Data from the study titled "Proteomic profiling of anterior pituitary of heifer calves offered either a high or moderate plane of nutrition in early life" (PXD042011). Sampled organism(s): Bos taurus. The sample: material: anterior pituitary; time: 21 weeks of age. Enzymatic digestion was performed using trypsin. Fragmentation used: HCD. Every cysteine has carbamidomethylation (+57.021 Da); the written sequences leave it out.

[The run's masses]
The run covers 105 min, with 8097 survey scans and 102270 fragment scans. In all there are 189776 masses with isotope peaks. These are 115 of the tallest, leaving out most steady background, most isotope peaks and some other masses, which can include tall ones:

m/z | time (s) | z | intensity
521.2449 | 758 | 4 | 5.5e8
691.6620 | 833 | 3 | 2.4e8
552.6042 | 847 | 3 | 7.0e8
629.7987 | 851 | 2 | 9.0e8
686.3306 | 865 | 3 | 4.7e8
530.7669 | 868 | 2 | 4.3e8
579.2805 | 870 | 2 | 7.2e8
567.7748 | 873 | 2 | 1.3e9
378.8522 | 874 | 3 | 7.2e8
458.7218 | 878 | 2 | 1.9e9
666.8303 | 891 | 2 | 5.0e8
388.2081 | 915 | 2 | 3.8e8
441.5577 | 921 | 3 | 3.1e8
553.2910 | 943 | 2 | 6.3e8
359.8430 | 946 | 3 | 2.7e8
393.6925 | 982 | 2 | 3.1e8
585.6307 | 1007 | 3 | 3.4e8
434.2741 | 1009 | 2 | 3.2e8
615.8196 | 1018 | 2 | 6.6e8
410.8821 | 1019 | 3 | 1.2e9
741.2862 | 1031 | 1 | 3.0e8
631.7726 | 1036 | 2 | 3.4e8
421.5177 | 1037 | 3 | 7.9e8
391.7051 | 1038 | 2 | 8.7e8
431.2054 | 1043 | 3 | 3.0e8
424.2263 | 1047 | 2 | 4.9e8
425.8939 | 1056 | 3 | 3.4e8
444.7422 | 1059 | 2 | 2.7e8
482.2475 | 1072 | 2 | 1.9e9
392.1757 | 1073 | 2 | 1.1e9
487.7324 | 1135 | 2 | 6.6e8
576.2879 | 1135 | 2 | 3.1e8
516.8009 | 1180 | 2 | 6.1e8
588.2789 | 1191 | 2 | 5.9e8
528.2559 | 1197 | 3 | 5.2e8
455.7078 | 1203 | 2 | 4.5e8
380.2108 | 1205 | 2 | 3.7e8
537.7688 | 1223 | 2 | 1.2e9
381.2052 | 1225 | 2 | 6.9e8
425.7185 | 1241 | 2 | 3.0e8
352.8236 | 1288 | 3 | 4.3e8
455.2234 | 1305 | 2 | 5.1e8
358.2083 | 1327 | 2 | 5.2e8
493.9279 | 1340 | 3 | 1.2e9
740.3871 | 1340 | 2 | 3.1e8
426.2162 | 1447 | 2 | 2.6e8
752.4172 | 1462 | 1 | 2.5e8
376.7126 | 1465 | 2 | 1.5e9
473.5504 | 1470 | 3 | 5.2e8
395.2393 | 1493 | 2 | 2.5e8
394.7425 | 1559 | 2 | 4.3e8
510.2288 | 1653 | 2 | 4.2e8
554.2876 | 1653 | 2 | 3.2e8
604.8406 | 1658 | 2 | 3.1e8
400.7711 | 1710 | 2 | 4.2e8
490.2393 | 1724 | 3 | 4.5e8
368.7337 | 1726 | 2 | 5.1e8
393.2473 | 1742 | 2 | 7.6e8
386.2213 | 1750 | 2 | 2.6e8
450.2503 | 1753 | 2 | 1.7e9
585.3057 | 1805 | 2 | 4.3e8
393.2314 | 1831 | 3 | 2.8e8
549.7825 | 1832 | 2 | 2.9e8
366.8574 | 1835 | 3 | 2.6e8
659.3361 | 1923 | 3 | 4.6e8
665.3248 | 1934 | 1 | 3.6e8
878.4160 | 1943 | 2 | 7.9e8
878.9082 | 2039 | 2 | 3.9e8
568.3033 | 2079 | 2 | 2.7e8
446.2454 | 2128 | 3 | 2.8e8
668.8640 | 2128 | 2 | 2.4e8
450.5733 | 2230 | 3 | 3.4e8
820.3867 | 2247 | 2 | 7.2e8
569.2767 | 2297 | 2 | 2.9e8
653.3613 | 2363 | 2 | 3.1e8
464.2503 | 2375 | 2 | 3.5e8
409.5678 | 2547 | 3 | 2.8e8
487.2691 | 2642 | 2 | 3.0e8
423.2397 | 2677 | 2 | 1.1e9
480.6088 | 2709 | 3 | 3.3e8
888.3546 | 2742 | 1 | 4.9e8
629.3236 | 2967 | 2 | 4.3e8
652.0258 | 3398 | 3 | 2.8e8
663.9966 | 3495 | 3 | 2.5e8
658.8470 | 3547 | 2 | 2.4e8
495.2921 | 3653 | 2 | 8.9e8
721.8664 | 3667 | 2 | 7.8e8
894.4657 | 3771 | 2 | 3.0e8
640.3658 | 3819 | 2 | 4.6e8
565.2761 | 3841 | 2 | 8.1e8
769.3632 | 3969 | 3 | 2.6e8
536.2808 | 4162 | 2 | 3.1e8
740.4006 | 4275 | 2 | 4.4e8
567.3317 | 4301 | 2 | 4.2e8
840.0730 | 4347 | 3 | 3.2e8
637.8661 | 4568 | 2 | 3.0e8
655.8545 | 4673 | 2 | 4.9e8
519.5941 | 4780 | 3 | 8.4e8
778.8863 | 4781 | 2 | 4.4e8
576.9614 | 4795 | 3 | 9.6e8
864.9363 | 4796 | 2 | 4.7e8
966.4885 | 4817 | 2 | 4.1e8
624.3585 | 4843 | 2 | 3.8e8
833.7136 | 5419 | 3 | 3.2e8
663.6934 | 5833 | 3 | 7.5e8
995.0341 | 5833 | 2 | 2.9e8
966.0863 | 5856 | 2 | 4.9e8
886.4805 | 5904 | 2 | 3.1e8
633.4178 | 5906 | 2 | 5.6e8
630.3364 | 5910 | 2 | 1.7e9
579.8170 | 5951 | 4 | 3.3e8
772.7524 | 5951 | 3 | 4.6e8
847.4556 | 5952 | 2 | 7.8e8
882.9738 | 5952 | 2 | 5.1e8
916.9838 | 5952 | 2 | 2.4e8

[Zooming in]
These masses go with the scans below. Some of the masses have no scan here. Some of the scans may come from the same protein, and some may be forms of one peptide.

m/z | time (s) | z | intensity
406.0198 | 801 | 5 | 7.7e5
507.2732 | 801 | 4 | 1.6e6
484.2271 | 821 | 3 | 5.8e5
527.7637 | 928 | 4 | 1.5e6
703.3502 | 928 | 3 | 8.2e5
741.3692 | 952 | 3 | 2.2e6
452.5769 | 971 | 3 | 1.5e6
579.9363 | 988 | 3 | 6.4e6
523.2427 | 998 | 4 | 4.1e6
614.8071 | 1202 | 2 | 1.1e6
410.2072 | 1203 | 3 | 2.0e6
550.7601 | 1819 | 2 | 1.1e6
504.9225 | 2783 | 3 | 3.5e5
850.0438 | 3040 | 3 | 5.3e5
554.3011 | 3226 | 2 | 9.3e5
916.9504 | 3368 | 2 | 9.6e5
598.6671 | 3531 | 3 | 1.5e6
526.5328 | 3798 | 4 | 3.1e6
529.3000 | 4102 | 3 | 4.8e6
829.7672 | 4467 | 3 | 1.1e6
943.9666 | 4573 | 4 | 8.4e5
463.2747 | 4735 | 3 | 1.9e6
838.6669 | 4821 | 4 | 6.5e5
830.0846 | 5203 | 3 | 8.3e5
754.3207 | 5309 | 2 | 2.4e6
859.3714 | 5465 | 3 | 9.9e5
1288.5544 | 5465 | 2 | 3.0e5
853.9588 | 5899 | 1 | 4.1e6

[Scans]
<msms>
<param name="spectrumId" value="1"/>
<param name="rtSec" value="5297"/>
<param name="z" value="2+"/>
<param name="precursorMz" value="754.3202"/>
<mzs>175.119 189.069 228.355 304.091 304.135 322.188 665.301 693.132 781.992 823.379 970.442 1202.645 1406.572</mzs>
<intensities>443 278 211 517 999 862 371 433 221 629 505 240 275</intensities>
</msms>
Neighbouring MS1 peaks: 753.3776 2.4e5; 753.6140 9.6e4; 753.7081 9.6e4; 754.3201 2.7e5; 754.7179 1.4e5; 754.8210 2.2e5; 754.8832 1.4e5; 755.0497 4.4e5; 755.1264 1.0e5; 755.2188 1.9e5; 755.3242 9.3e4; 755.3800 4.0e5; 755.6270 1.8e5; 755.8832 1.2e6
Sequence: GMDSFFSAPMDFR
Match probability: 99%
Ions assigned: 175.119 [y1], 189.069 [b2], 304.091 [b3], 322.188 [y2], 665.301 [y5], 823.379 [y7], 970.442 [y8]

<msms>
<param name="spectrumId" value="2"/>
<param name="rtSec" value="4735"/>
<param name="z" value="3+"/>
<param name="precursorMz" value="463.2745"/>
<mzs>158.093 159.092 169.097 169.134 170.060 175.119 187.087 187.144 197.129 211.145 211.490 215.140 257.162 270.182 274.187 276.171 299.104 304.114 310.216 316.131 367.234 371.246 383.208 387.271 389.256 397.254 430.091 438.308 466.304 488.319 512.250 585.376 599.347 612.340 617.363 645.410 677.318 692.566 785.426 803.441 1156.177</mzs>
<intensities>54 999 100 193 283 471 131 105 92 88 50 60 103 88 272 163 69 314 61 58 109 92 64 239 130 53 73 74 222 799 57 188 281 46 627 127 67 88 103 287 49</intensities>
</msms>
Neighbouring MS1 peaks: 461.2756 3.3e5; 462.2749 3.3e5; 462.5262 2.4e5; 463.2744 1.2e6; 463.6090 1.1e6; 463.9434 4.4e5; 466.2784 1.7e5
Sequence: FKLPVWETIVR
Match probability: 99%
Ions assigned: 158.093 [y1-NH3], 159.092 [imm(W)], 169.134 [int. PV-CO], 175.119 [y1], 187.144 [int. TI-CO], 197.129 [int. PV], 211.145 [int. LP], 215.140 [int. TI], 257.162 [y2-NH3], 274.187 [y2], 276.171 [b2], 316.131 [int. WE], 371.246 [b3-H2O], 383.208 [int. PVW], 387.271 [y3], 389.256 [b3], 438.308 [int. KLPV], 488.319 [y4], 512.250 [int. PVWE], 585.376 [b5], 599.347 [y5-H2O], 617.363 [y5], 785.426 [y6-H2O], 803.441 [y6]

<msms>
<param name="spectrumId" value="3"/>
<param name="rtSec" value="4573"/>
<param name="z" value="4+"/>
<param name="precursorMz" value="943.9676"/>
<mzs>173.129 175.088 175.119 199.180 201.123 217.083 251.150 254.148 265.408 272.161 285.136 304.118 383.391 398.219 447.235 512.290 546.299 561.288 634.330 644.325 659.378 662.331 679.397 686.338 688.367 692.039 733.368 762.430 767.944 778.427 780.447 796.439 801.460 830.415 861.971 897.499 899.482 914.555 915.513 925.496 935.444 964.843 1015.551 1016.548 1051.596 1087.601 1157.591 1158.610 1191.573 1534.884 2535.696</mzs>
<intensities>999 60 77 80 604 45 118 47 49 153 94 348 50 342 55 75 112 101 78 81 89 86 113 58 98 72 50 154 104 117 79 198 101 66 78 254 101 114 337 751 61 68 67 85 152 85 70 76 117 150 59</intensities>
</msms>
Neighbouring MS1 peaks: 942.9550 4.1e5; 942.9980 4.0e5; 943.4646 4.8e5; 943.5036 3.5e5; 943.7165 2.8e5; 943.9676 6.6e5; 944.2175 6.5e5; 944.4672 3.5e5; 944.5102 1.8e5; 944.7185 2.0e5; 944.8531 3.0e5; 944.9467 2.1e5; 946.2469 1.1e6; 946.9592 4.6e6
Sequence: TVASDGCSTPLREEGGCSLASTPATTLHLLQLSGQR selected as M+2
Match probability: 90%
Ions assigned: 173.129 [a2], 175.119 [y1], 201.123 [b2], 251.150 [int. LH], 254.148 [b3-H2O], 272.161 [b3], 447.235 [y4], 512.290 [y14+++], 688.367 [y6], 767.944 [y14++], 801.460 [y7], 861.971 [y16++], 897.499 [y17++], 914.555 [y8], 964.843 [y27+++], 1051.596 [y9], 1534.884 [y14]

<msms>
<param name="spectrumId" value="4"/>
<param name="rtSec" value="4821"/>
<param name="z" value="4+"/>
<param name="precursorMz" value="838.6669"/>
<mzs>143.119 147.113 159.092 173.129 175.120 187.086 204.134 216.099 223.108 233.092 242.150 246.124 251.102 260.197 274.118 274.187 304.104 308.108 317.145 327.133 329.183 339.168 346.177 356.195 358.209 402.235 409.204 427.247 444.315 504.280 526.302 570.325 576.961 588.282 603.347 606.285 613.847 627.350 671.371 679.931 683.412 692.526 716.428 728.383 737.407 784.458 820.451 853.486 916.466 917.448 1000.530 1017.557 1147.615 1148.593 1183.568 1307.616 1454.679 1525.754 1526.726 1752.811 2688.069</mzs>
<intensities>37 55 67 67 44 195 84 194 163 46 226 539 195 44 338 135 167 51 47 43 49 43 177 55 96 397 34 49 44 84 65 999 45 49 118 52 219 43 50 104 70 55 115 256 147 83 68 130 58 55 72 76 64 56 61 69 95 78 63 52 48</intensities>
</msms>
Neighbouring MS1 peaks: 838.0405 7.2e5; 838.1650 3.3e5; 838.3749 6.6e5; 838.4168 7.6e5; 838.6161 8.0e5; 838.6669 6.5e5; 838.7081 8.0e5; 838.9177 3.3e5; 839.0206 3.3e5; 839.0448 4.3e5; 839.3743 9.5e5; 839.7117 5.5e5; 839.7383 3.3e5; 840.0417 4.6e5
Sequence: unassigned

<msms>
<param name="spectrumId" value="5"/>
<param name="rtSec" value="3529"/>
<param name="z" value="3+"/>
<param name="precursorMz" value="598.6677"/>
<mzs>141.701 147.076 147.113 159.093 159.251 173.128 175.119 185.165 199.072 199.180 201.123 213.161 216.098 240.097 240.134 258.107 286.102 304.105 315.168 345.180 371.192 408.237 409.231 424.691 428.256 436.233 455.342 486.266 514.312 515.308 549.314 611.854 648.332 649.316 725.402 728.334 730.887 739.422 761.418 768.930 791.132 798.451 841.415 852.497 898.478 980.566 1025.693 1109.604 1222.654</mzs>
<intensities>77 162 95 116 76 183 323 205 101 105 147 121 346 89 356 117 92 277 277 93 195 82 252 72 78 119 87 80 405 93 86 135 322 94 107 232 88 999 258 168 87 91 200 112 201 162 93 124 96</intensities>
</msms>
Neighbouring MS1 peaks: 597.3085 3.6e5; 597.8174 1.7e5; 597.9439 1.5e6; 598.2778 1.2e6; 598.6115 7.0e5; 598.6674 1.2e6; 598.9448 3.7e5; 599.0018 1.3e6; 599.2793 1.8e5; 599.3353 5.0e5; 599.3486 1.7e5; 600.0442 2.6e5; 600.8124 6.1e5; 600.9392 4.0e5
Sequence: GSISQVIEQLPQPNRK
Match probability: 99%
Ions assigned: 147.113 [y1], 240.134 [b3-H2O], 315.168 [int. SQV], 345.180 [b4], 371.192 [int. IEQ], 514.312 [y4], 611.854 [y10++], 725.402 [y12++], 739.422 [y6], 768.930 [y13++], 852.497 [y7], 980.566 [y8], 1109.604 [y9]

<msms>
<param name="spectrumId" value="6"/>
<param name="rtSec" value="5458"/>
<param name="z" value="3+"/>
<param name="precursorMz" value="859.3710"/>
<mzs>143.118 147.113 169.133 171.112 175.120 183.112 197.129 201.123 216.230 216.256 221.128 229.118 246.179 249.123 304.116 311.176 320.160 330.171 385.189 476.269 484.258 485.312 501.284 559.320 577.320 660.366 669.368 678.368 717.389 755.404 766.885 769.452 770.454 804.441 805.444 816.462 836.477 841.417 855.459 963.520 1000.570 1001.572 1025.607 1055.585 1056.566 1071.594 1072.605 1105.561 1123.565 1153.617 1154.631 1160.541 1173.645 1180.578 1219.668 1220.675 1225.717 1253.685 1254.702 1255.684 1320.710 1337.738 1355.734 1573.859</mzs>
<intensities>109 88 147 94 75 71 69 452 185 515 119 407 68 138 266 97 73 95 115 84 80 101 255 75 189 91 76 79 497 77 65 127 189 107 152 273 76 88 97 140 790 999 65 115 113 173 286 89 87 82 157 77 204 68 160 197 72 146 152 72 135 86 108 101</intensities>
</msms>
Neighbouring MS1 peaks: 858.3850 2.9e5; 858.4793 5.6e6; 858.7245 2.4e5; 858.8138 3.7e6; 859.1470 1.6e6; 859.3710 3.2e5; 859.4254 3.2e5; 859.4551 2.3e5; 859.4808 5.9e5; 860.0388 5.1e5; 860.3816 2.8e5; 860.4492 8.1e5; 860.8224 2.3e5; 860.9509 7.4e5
Sequence: CFGPSICCGDELGCFVGTAEALR
Match probability: 90%
Ions assigned: 175.120 [y1], 559.320 [y5], 660.366 [y6], 717.389 [y7], 816.462 [y8], 963.520 [y9], 1105.561 [y10-H2O], 1123.565 [y10], 1180.578 [y11]
Probably co-isolated: VETGILRPGMVVTFAPVNITTEVK, charge 3, m/z 857.81; its peaks: 147.113 [y1], 229.118 [b2], 476.269 [y4], 577.320 [y5], 769.452 [b7], 804.441 [y7], 1000.570 [y9]

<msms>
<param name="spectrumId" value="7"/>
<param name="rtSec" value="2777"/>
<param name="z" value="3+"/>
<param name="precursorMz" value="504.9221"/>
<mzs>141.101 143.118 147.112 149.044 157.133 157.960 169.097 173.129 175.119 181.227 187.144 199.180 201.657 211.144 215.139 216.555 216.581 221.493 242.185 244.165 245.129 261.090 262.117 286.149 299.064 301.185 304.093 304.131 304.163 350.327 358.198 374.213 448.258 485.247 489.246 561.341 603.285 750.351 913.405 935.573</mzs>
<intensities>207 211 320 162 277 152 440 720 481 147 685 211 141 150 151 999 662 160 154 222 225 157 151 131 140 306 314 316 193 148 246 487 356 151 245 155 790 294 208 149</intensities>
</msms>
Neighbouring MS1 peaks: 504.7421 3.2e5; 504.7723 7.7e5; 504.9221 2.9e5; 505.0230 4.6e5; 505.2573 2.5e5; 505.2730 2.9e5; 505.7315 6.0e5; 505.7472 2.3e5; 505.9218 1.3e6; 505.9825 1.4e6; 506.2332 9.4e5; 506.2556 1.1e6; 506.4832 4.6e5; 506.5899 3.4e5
Sequence: no confident match

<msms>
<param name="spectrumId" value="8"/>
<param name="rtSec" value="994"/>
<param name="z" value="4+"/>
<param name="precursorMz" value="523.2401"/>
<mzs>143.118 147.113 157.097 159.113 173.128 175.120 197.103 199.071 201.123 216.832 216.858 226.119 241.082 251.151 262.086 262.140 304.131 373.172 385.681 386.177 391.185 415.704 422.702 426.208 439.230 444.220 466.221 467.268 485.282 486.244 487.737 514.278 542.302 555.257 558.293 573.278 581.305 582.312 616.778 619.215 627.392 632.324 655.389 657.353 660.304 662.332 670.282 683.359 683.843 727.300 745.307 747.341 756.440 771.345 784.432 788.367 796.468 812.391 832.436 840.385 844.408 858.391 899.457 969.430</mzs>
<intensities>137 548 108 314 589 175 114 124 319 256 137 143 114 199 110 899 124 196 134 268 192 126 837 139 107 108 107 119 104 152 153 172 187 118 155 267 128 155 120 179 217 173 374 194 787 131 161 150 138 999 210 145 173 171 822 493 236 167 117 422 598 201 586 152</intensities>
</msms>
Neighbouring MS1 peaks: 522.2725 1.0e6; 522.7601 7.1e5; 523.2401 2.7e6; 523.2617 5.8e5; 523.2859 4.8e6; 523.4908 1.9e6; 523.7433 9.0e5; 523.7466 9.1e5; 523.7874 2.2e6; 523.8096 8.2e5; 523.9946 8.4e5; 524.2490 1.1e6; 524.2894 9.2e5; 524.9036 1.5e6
Sequence: EGTREDGLEESVQSSSHSR
Match probability: 99%
Ions assigned: 175.120 [y1], 385.681 [y7-H2O++], 386.177 [y7-NH3++], 426.208 [b4-H2O], 444.220 [b4], 486.244 [y4], 487.737 [y9++], 555.257 [b5-H2O], 573.278 [y5], 616.778 [y11++], 660.304 [y6], 670.282 [b6-H2O], 727.300 [b7-H2O], 745.307 [b7], 771.345 [y7-NH3], 788.367 [y7], 840.385 [b8-H2O], 858.391 [b8], 969.430 [b9-H2O]
Probably co-isolated: GRGITGIEDK, charge 2, m/z 523.29; its peaks: 147.113 [y1], 262.140 [y2], 391.185 [y3], 485.282 [b5], 542.302 [b6], 655.389 [b7], 662.332 [y6], 784.432 [b8], 832.436 [y8], 899.457 [b9]

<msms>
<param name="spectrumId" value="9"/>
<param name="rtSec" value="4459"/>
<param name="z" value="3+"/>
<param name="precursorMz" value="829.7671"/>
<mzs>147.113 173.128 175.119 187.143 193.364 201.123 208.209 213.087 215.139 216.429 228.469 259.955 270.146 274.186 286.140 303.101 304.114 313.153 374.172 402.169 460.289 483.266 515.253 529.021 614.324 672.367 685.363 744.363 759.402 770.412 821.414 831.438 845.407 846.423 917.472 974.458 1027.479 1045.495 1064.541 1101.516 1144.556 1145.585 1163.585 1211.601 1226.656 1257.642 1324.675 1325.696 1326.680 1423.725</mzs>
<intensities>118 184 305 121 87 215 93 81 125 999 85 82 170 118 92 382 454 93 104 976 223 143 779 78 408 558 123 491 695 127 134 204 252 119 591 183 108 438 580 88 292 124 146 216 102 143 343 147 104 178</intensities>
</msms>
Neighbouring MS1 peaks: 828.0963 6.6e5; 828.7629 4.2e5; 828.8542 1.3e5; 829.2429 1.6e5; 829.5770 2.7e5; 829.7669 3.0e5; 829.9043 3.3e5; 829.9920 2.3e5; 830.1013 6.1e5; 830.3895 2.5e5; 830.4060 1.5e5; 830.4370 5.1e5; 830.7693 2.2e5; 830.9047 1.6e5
Sequence: VTSVVFHPSQELVFSASPDATIR
Match probability: 90%
Ions assigned: 173.128 [a2], 175.119 [y1], 201.123 [b2], 270.146 [b3-H2O], 313.153 [int. PSQ], 460.289 [y4], 672.367 [y6], 759.402 [y7], 770.412 [b7], 917.472 [y9], 1064.541 [y10], 1145.585 [y11-H2O], 1163.585 [y11], 1211.601 [b11], 1324.675 [b12]

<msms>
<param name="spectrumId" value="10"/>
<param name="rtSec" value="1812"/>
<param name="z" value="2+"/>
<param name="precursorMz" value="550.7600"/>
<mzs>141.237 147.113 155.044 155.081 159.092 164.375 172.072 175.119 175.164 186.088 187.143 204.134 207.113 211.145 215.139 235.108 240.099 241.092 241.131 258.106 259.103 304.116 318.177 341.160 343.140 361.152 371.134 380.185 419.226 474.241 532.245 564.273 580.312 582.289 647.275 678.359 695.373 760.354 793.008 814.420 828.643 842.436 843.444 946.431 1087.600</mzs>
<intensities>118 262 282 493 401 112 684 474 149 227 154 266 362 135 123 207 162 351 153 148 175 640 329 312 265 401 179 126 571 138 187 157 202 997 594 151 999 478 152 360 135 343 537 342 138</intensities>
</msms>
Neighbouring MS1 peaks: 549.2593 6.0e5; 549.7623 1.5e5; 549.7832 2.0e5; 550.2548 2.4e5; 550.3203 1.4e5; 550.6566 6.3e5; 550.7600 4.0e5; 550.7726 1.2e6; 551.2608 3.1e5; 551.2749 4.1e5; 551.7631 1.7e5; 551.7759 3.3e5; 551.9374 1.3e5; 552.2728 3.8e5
Sequence: GPWLDQNDR
Match probability: 99%
Ions assigned: 155.081 [b2], 159.092 [imm(W)], 175.119 [y1], 341.160 [b3], 532.245 [y4], 647.275 [y5], 760.354 [y6], 946.431 [y7]

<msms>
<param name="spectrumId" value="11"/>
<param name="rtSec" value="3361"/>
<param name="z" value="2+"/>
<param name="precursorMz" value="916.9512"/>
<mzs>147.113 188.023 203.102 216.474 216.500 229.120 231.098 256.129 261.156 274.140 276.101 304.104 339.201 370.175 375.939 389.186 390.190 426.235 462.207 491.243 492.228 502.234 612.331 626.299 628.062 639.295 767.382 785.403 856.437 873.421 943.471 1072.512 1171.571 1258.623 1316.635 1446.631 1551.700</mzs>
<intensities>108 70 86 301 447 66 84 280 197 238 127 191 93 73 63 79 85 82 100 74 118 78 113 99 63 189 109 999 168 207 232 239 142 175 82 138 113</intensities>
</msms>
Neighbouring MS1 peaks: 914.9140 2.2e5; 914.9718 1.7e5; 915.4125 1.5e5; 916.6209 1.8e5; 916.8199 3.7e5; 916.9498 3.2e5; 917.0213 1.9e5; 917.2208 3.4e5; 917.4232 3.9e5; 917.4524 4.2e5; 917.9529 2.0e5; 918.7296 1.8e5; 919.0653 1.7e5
Sequence: SSVLGMSVESAPPVSEEK
Match probability: 99%
Ions assigned: 147.113 [y1], 229.120 [int. VE], 256.129 [b3-H2O], 274.140 [b3], 276.101 [int. GMS], 389.186 [int. LGMS], 426.235 [b5-H2O], 492.228 [y4], 639.295 [int. PPVSEE], 767.382 [y7-H2O], 785.403 [y7], 856.437 [y8], 873.421 [y17++], 943.471 [y9], 1072.512 [y10], 1171.571 [y11], 1258.623 [y12]

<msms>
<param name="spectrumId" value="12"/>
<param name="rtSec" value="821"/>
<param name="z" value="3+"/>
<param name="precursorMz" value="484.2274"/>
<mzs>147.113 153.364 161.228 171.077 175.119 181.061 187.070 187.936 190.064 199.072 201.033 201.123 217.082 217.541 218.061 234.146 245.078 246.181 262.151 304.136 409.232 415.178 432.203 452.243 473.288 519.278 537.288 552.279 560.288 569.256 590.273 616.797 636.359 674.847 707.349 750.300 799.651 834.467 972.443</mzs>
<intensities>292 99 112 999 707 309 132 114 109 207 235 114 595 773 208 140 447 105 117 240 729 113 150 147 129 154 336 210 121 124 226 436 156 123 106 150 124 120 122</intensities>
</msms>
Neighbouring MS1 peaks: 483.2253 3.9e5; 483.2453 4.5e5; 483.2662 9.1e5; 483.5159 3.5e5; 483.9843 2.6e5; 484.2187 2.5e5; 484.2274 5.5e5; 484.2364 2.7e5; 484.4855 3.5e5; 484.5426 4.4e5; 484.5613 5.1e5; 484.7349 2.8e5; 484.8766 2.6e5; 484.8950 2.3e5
Sequence: DESGGGGGPTVQPHR
Match probability: 99%
Ions assigned: 175.119 [y1], 217.082 [a2], 245.078 [b2], 409.232 [y3], 519.278 [y4-H2O], 537.288 [y4], 560.288 [y12++], 636.359 [y5], 834.467 [y7]

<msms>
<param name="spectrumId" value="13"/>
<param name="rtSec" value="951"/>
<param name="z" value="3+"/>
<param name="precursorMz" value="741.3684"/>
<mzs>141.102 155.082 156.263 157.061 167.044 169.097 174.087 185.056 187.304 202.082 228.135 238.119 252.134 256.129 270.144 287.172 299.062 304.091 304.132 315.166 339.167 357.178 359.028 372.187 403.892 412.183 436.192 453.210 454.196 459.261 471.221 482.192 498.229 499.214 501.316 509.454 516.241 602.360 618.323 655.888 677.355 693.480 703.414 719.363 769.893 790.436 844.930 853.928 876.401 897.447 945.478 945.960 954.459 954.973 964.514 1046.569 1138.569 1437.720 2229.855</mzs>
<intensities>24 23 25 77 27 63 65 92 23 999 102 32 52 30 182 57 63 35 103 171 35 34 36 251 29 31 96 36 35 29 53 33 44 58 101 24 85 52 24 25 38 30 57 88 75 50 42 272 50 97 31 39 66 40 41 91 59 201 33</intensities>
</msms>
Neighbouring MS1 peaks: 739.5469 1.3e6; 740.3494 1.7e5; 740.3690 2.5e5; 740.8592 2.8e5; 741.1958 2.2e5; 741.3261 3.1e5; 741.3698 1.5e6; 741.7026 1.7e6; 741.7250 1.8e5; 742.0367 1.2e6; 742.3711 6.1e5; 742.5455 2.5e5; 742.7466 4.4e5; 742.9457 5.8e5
Sequence: SNINSPATPTTSSSSSTTPTRK
Match probability: 99%
Ions assigned: 141.102 [int. PA-CO], 169.097 [int. PA], 174.087 [a2], 185.056 [b2-NH3], 202.082 [b2], 228.135 [int. NI], 238.119 [int. SPA-H2O], 252.134 [int. PAT-H2O], 256.129 [int. SPA], 270.144 [int. PAT], 287.172 [a3], 315.166 [b3], 357.178 [int. SPAT], 412.183 [b4-NH3], 498.229 [b5-H2O], 499.214 [b5-NH3], 501.316 [y4], 516.241 [b5], 602.360 [y5], 703.414 [y6], 719.363 [y14++], 769.893 [y15++], 790.436 [y7], 844.930 [y17-H2O++], 853.928 [y17++], 897.447 [y18++], 945.478 [y19-H2O++], 945.960 [y19-NH3++], 954.459 [y19++], 964.514 [y9], 1138.569 [y11], 1437.720 [y14]

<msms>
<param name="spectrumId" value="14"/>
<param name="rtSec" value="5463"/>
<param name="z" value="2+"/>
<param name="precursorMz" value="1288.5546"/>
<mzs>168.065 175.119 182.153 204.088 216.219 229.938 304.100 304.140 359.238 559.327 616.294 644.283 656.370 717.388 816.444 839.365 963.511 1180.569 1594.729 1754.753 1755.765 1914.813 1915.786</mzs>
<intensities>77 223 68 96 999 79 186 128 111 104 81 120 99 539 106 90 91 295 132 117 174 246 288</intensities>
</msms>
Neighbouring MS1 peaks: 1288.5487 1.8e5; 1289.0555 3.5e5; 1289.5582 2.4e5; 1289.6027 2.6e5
The same neutral mass as scan 6, in a different charge state and at about the same time. The peaks in common include scan 6's y1, y5, y7, y8, y9 and y11.
Sequence: CFGPSICCGDELGCFVGTAEALR
Match probability: 90%
Ions assigned: 175.119 [y1], 359.238 [y3], 559.327 [y5], 644.283 [b6-H2O], 717.388 [y7], 816.444 [y8], 963.511 [y9], 1180.569 [y11], 1594.729 [y15], 1754.753 [y16], 1755.765 [y16 isotope], 1914.813 [y17]

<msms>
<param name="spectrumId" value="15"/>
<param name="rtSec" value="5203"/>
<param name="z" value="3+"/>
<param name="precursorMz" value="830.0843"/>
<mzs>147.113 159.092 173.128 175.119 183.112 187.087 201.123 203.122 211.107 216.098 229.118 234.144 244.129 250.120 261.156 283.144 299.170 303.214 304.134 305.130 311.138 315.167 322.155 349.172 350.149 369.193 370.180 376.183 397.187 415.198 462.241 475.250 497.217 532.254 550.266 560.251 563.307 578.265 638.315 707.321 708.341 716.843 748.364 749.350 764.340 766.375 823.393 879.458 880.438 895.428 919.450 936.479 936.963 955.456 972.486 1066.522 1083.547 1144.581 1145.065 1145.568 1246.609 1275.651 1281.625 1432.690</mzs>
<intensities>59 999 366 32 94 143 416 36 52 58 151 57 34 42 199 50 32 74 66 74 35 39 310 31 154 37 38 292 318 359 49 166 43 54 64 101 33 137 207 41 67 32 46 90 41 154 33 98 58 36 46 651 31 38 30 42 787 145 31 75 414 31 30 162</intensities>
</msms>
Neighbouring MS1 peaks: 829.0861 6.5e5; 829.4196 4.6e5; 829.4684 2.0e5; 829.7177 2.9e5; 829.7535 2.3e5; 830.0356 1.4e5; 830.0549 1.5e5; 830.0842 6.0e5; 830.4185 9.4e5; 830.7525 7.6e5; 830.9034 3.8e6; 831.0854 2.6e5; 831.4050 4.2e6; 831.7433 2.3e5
Sequence: TVNTEALMTVFHPQNLETLDSK
Match probability: 99%
Ions assigned: 147.113 [y1], 173.128 [a2], 183.112 [b2-H2O], 201.123 [b2], 234.144 [y2], 315.167 [b3], 349.172 [y3], 563.307 [y5], 880.438 [y15++], 972.486 [y17++], 1144.581 [y10], 1281.625 [y11]

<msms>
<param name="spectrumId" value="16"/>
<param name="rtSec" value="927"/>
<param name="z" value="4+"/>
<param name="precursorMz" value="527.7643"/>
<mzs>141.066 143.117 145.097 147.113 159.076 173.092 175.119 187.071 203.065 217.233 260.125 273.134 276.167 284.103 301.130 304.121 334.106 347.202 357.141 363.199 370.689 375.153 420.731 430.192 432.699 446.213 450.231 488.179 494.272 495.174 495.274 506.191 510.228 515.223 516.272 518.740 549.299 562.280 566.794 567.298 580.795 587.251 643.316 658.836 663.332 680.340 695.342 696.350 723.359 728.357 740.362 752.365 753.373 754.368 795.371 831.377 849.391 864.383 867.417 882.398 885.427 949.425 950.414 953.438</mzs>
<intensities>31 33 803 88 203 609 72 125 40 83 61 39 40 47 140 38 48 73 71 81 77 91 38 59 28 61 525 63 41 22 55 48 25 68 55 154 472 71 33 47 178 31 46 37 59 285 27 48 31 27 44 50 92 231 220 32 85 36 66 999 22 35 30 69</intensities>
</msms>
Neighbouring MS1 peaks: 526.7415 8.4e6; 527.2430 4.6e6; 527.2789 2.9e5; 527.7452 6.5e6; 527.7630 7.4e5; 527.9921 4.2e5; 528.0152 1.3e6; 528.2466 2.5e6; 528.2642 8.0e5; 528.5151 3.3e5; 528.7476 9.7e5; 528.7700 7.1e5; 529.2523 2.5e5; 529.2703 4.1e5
Sequence: TTRPFRGTNEVGETSQEAK
Match probability: 90%
Ions assigned: 147.113 [y1], 273.134 [y5-NH3++], 516.272 [b9++], 562.280 [y5], 580.795 [b10++], 658.836 [b12++], 663.332 [y6], 723.359 [b13++], 753.373 [y14++], 831.377 [y8-H2O], 849.391 [y8]
Probably co-isolated: TASDMVSTSR, charge 2, m/z 527.75; its peaks: 173.092 [b2], 175.119 [y1], 260.125 [b3], 363.199 [y3], 375.153 [b4], 450.231 [y4], 506.191 [b5], 549.299 [y5], 680.340 [y6], 795.371 [y7], 882.398 [y8], 953.438 [y9]

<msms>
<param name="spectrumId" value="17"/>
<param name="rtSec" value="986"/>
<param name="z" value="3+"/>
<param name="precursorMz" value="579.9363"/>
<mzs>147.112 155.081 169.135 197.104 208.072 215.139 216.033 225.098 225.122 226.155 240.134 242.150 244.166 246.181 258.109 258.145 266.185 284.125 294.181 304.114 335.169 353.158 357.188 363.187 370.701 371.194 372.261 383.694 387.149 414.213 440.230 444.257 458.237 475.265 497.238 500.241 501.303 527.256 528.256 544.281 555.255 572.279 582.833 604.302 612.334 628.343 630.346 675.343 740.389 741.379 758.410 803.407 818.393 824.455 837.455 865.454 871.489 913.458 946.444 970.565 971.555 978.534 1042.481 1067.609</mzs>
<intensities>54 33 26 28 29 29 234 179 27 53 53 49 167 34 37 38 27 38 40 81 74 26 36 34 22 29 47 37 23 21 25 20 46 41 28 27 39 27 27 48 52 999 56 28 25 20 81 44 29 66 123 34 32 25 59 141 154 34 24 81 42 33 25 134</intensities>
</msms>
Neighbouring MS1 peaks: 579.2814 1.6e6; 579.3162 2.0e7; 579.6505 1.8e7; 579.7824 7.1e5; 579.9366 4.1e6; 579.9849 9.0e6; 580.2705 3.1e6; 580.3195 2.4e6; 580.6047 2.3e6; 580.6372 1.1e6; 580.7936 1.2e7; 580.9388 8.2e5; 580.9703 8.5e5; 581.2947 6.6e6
Sequence: SHQNTQEGGHWLSEK
Match probability: 90%
Ions assigned: 147.112 [y1], 197.104 [a2], 225.098 [b2], 258.145 [y2-H2O], 353.158 [b3], 363.187 [y3], 913.458 [y8], 1042.481 [y9]
Probably co-isolated: GPEAQAESAAAR, charge 2, m/z 579.28; its peaks: 155.081 [b2], 284.125 [b3], 475.265 [y5], 604.302 [y6], 675.343 [y7]

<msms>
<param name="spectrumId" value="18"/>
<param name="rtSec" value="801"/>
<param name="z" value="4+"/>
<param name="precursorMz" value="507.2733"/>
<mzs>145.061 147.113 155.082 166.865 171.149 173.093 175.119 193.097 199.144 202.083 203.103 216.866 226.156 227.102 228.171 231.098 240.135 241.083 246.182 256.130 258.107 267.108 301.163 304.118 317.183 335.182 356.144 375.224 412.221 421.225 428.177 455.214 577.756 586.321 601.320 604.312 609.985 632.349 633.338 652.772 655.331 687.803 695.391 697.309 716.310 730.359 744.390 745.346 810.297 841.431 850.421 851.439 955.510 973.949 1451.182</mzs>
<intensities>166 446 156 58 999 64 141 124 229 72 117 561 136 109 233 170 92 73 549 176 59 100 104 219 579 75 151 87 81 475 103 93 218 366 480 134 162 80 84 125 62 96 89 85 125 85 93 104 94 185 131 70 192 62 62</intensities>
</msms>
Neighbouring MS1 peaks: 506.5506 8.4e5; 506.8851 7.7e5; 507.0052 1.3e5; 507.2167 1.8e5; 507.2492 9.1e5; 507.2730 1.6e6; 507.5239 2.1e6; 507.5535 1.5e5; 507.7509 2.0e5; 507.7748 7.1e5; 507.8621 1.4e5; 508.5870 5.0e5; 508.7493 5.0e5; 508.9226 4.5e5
Sequence: VVKTEEQEKPKEPEEVK
Match probability: 99%
Ions assigned: 147.113 [y1], 171.149 [a2], 199.144 [b2], 203.103 [int. TE-CO], 226.156 [int. KP], 227.102 [int. EP], 228.171 [y2-H2O], 231.098 [int. TE], 246.182 [y2], 258.107 [int. EQ], 301.163 [y5++], 356.144 [int. EPE], 375.224 [y3], 455.214 [int. PEEV], 601.320 [y5], 609.985 [y15+++], 730.359 [y6], 841.431 [y7-NH3], 850.421 [y14++], 955.510 [y8]

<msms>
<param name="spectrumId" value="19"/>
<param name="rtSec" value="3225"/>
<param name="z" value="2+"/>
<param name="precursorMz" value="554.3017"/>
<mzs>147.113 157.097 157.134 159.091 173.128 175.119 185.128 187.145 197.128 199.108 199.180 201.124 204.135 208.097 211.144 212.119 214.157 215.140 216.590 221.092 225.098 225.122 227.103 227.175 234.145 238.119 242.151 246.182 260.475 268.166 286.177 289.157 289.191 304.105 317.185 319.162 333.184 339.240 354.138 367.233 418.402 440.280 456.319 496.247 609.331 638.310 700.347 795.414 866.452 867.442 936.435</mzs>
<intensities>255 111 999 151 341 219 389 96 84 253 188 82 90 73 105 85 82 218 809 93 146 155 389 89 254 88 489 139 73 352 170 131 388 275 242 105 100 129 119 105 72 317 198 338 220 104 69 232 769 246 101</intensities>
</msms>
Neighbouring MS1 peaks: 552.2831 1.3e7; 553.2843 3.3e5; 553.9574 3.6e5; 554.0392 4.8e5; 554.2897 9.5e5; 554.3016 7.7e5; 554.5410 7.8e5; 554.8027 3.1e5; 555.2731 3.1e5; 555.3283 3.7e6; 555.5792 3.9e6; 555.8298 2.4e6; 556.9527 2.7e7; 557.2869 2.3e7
Sequence: LQAWLYASR
Match probability: 99%
Ions assigned: 159.091 [imm(W)], 175.119 [y1], 214.157 [a2], 225.122 [b2-NH3], 242.151 [b2], 333.184 [y3], 496.247 [y4], 609.331 [y5], 795.414 [y6], 866.452 [y7]

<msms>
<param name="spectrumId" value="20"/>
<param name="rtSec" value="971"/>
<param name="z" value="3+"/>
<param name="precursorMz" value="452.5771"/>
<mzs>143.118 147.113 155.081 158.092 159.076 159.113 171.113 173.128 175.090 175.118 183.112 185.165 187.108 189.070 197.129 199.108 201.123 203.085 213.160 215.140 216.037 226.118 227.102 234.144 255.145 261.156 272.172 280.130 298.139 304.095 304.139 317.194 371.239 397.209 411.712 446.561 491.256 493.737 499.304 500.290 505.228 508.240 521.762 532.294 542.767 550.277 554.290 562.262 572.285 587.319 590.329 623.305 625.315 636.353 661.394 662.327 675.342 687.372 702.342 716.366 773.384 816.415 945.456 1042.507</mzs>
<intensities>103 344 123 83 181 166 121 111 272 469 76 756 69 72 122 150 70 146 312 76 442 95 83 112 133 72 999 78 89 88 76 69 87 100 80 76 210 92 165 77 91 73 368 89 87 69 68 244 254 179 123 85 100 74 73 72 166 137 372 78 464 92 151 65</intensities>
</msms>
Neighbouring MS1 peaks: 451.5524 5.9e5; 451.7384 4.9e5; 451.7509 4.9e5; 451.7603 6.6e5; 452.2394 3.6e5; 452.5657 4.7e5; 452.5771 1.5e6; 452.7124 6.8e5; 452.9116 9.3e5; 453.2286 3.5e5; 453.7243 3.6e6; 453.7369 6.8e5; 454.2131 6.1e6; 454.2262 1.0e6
Sequence: LVTPEEERSPAK
Match probability: 99%
Ions assigned: 147.113 [y1], 185.165 [a2], 201.123 [y2-NH3], 213.160 [b2], 521.762 [y9++], 572.285 [y10++], 687.372 [y6], 816.415 [y7], 945.456 [y8], 1042.507 [y9]

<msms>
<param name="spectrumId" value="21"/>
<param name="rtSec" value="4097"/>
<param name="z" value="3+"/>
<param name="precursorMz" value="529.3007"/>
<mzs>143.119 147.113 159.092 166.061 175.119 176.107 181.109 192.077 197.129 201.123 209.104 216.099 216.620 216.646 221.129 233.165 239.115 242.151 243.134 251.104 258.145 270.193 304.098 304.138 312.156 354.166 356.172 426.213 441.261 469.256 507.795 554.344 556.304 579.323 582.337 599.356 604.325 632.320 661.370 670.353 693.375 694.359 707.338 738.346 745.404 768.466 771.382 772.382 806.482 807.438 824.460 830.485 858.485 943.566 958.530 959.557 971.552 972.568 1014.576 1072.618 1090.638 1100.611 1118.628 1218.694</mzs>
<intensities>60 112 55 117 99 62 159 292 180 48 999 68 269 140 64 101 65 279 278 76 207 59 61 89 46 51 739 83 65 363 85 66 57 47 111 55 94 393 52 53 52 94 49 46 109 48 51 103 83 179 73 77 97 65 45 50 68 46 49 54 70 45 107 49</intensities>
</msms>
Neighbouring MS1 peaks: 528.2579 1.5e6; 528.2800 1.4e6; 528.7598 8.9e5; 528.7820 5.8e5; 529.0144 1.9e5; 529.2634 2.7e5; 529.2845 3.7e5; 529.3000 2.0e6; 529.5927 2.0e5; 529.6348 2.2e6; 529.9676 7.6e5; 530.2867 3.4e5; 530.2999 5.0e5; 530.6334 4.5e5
Sequence: AHFLYILRPSQQL
Match probability: 99%
Ions assigned: 181.109 [a2], 209.104 [b2], 216.099 [int. SQ], 242.151 [y2-H2O], 243.134 [y2-NH3], 270.193 [int. LR], 356.172 [b3], 441.261 [a4], 469.256 [b4], 507.795 [b8++], 604.325 [a5], 632.320 [b5], 745.404 [b6], 824.460 [y7-NH3], 858.485 [b7], 1100.611 [y9-NH3]

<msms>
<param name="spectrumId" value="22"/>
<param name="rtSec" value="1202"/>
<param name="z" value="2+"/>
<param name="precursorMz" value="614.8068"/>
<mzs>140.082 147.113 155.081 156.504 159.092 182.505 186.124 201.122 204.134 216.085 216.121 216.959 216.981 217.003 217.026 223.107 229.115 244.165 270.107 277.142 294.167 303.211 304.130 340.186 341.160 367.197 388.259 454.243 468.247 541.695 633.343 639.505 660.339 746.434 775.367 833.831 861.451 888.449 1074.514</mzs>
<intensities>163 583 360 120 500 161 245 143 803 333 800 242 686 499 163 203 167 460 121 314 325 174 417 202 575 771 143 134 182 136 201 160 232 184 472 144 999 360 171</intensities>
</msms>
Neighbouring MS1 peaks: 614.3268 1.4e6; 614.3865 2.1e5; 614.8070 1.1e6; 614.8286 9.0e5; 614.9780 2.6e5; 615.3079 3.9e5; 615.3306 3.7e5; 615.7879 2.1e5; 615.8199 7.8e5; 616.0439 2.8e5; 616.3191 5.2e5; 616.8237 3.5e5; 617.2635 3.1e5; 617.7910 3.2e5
Against scan 10, the neutral mass is about 128.09 Da heavier. The peaks in common include scan 10's b2 and b3. Moved by the same mass: scan 10's y1 to 303.211 (y2 here), y4 to 660.339 (y5 here), y5 to 775.367 (y6 here), y6 to 888.449 (y7 here), y7 to 1074.514 (y8 here).
Sequence: GPWLDQNDRK
Match probability: 99%
Ions assigned: 147.113 [y1], 155.081 [b2], 159.092 [imm(W)], 303.211 [y2], 341.160 [b3], 454.243 [b4], 660.339 [y5], 775.367 [y6], 888.449 [y7], 1074.514 [y8]

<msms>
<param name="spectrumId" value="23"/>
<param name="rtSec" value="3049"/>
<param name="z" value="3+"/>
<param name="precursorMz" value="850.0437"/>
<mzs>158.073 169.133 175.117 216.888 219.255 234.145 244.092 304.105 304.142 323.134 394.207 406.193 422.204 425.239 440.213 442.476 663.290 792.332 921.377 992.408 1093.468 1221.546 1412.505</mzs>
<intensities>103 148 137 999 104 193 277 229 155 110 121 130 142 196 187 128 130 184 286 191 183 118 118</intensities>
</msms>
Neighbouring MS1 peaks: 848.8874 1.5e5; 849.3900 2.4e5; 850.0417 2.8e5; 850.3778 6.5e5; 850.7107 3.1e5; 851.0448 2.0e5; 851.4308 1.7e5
Sequence: ENPVLDVESNTEQTAEEEQGDSK
Match probability: 90%
Ions assigned: 234.145 [y2], 244.092 [b2], 323.134 [b3-H2O], 406.193 [y4], 422.204 [b4-H2O], 425.239 [int. PVLD], 440.213 [b4], 663.290 [y6], 792.332 [y7], 921.377 [y8], 992.408 [y9], 1093.468 [y10], 1221.546 [y11]

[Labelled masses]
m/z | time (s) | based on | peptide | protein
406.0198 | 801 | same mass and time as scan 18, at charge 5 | VVKTEEQEKPKEPEEVK | BCNT2
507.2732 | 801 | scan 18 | VVKTEEQEKPKEPEEVK | BCNT2
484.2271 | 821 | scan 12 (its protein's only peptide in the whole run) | DESGGGGGPTVQPHR | MEPCE (rests on one peptide)
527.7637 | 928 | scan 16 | TTRPFRGTNEVGETSQEAK | BCNT2
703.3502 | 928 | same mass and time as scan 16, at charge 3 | TTRPFRGTNEVGETSQEAK | BCNT2
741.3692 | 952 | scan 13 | SNINSPATPTTSSSSSTTPTRK | TP53BP1
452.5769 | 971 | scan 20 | LVTPEEERSPAK | TP53BP1
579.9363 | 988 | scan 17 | SHQNTQEGGHWLSEK | DKKL1
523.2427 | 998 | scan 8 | EGTREDGLEESVQSSSHSR | DKKL1
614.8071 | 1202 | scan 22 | GPWLDQNDRK | a variant or close relative of NDUFA10
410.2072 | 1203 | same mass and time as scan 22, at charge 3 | GPWLDQNDRK | a variant or close relative of NDUFA10
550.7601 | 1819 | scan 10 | GPWLDQNDR | NDUFA10
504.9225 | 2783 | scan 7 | unknown | -
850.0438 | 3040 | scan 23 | ENPVLDVESNTEQTAEEEQGDSK | TP53BP1
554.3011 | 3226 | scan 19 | LQAWLYASR | NDUFA10
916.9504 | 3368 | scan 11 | SSVLGMSVESAPPVSEEK | TP53BP1
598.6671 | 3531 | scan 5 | GSISQVIEQLPQPNRK | TP53BP1
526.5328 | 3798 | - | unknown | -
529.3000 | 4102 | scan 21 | AHFLYILRPSQQL | DKKL1
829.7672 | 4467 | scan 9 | VTSVVFHPSQELVFSASPDATIR | PRPF19
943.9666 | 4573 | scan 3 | TVASDGCSTPLREEGGCSLASTPATTLHLLQLSGQR selected as M+2 | TP53BP1
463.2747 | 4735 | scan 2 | FKLPVWETIVR | AIP
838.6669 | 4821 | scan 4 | unknown | -
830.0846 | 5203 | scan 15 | TVNTEALMTVFHPQNLETLDSK | TBC1D8B
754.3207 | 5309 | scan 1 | GMDSFFSAPMDFR | DKKL1
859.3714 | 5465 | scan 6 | CFGPSICCGDELGCFVGTAEALR | AVP (or a close relative)
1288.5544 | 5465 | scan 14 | CFGPSICCGDELGCFVGTAEALR | AVP (or a close relative)
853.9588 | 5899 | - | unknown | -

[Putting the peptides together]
- Scans 1, 8, 17 and 21: 4 peptides of Dickkopf like acrosomal protein 1 (DKKL1, A0A3Q1MP85). These scans cover residues 118-130, 230-244, 257-275 and 281-293 of its 293 residues.
- Scans 3, 5, 11, 13, 20 and 23: 6 peptides of TP53-binding protein 1 (TP53BP1, E1BDS6). These scans cover residues 60-82, 107-140, 308-343, 1625-1646 and 1664-1675 of its 1966 residues.
- Scans 10, 19 and 22: 3 peptides of NADH dehydrogenase [ubiquinone] 1 alpha subcomplex subunit 10, mitochondrial (NDUFA10, P34942) or of its close relatives.
- Scans 16 and 18: 2 peptides of Bucentaur-2 (BCNT2, A0AAF7AHM4). These scans cover residues 147-163 and 495-513 of its 680 residues.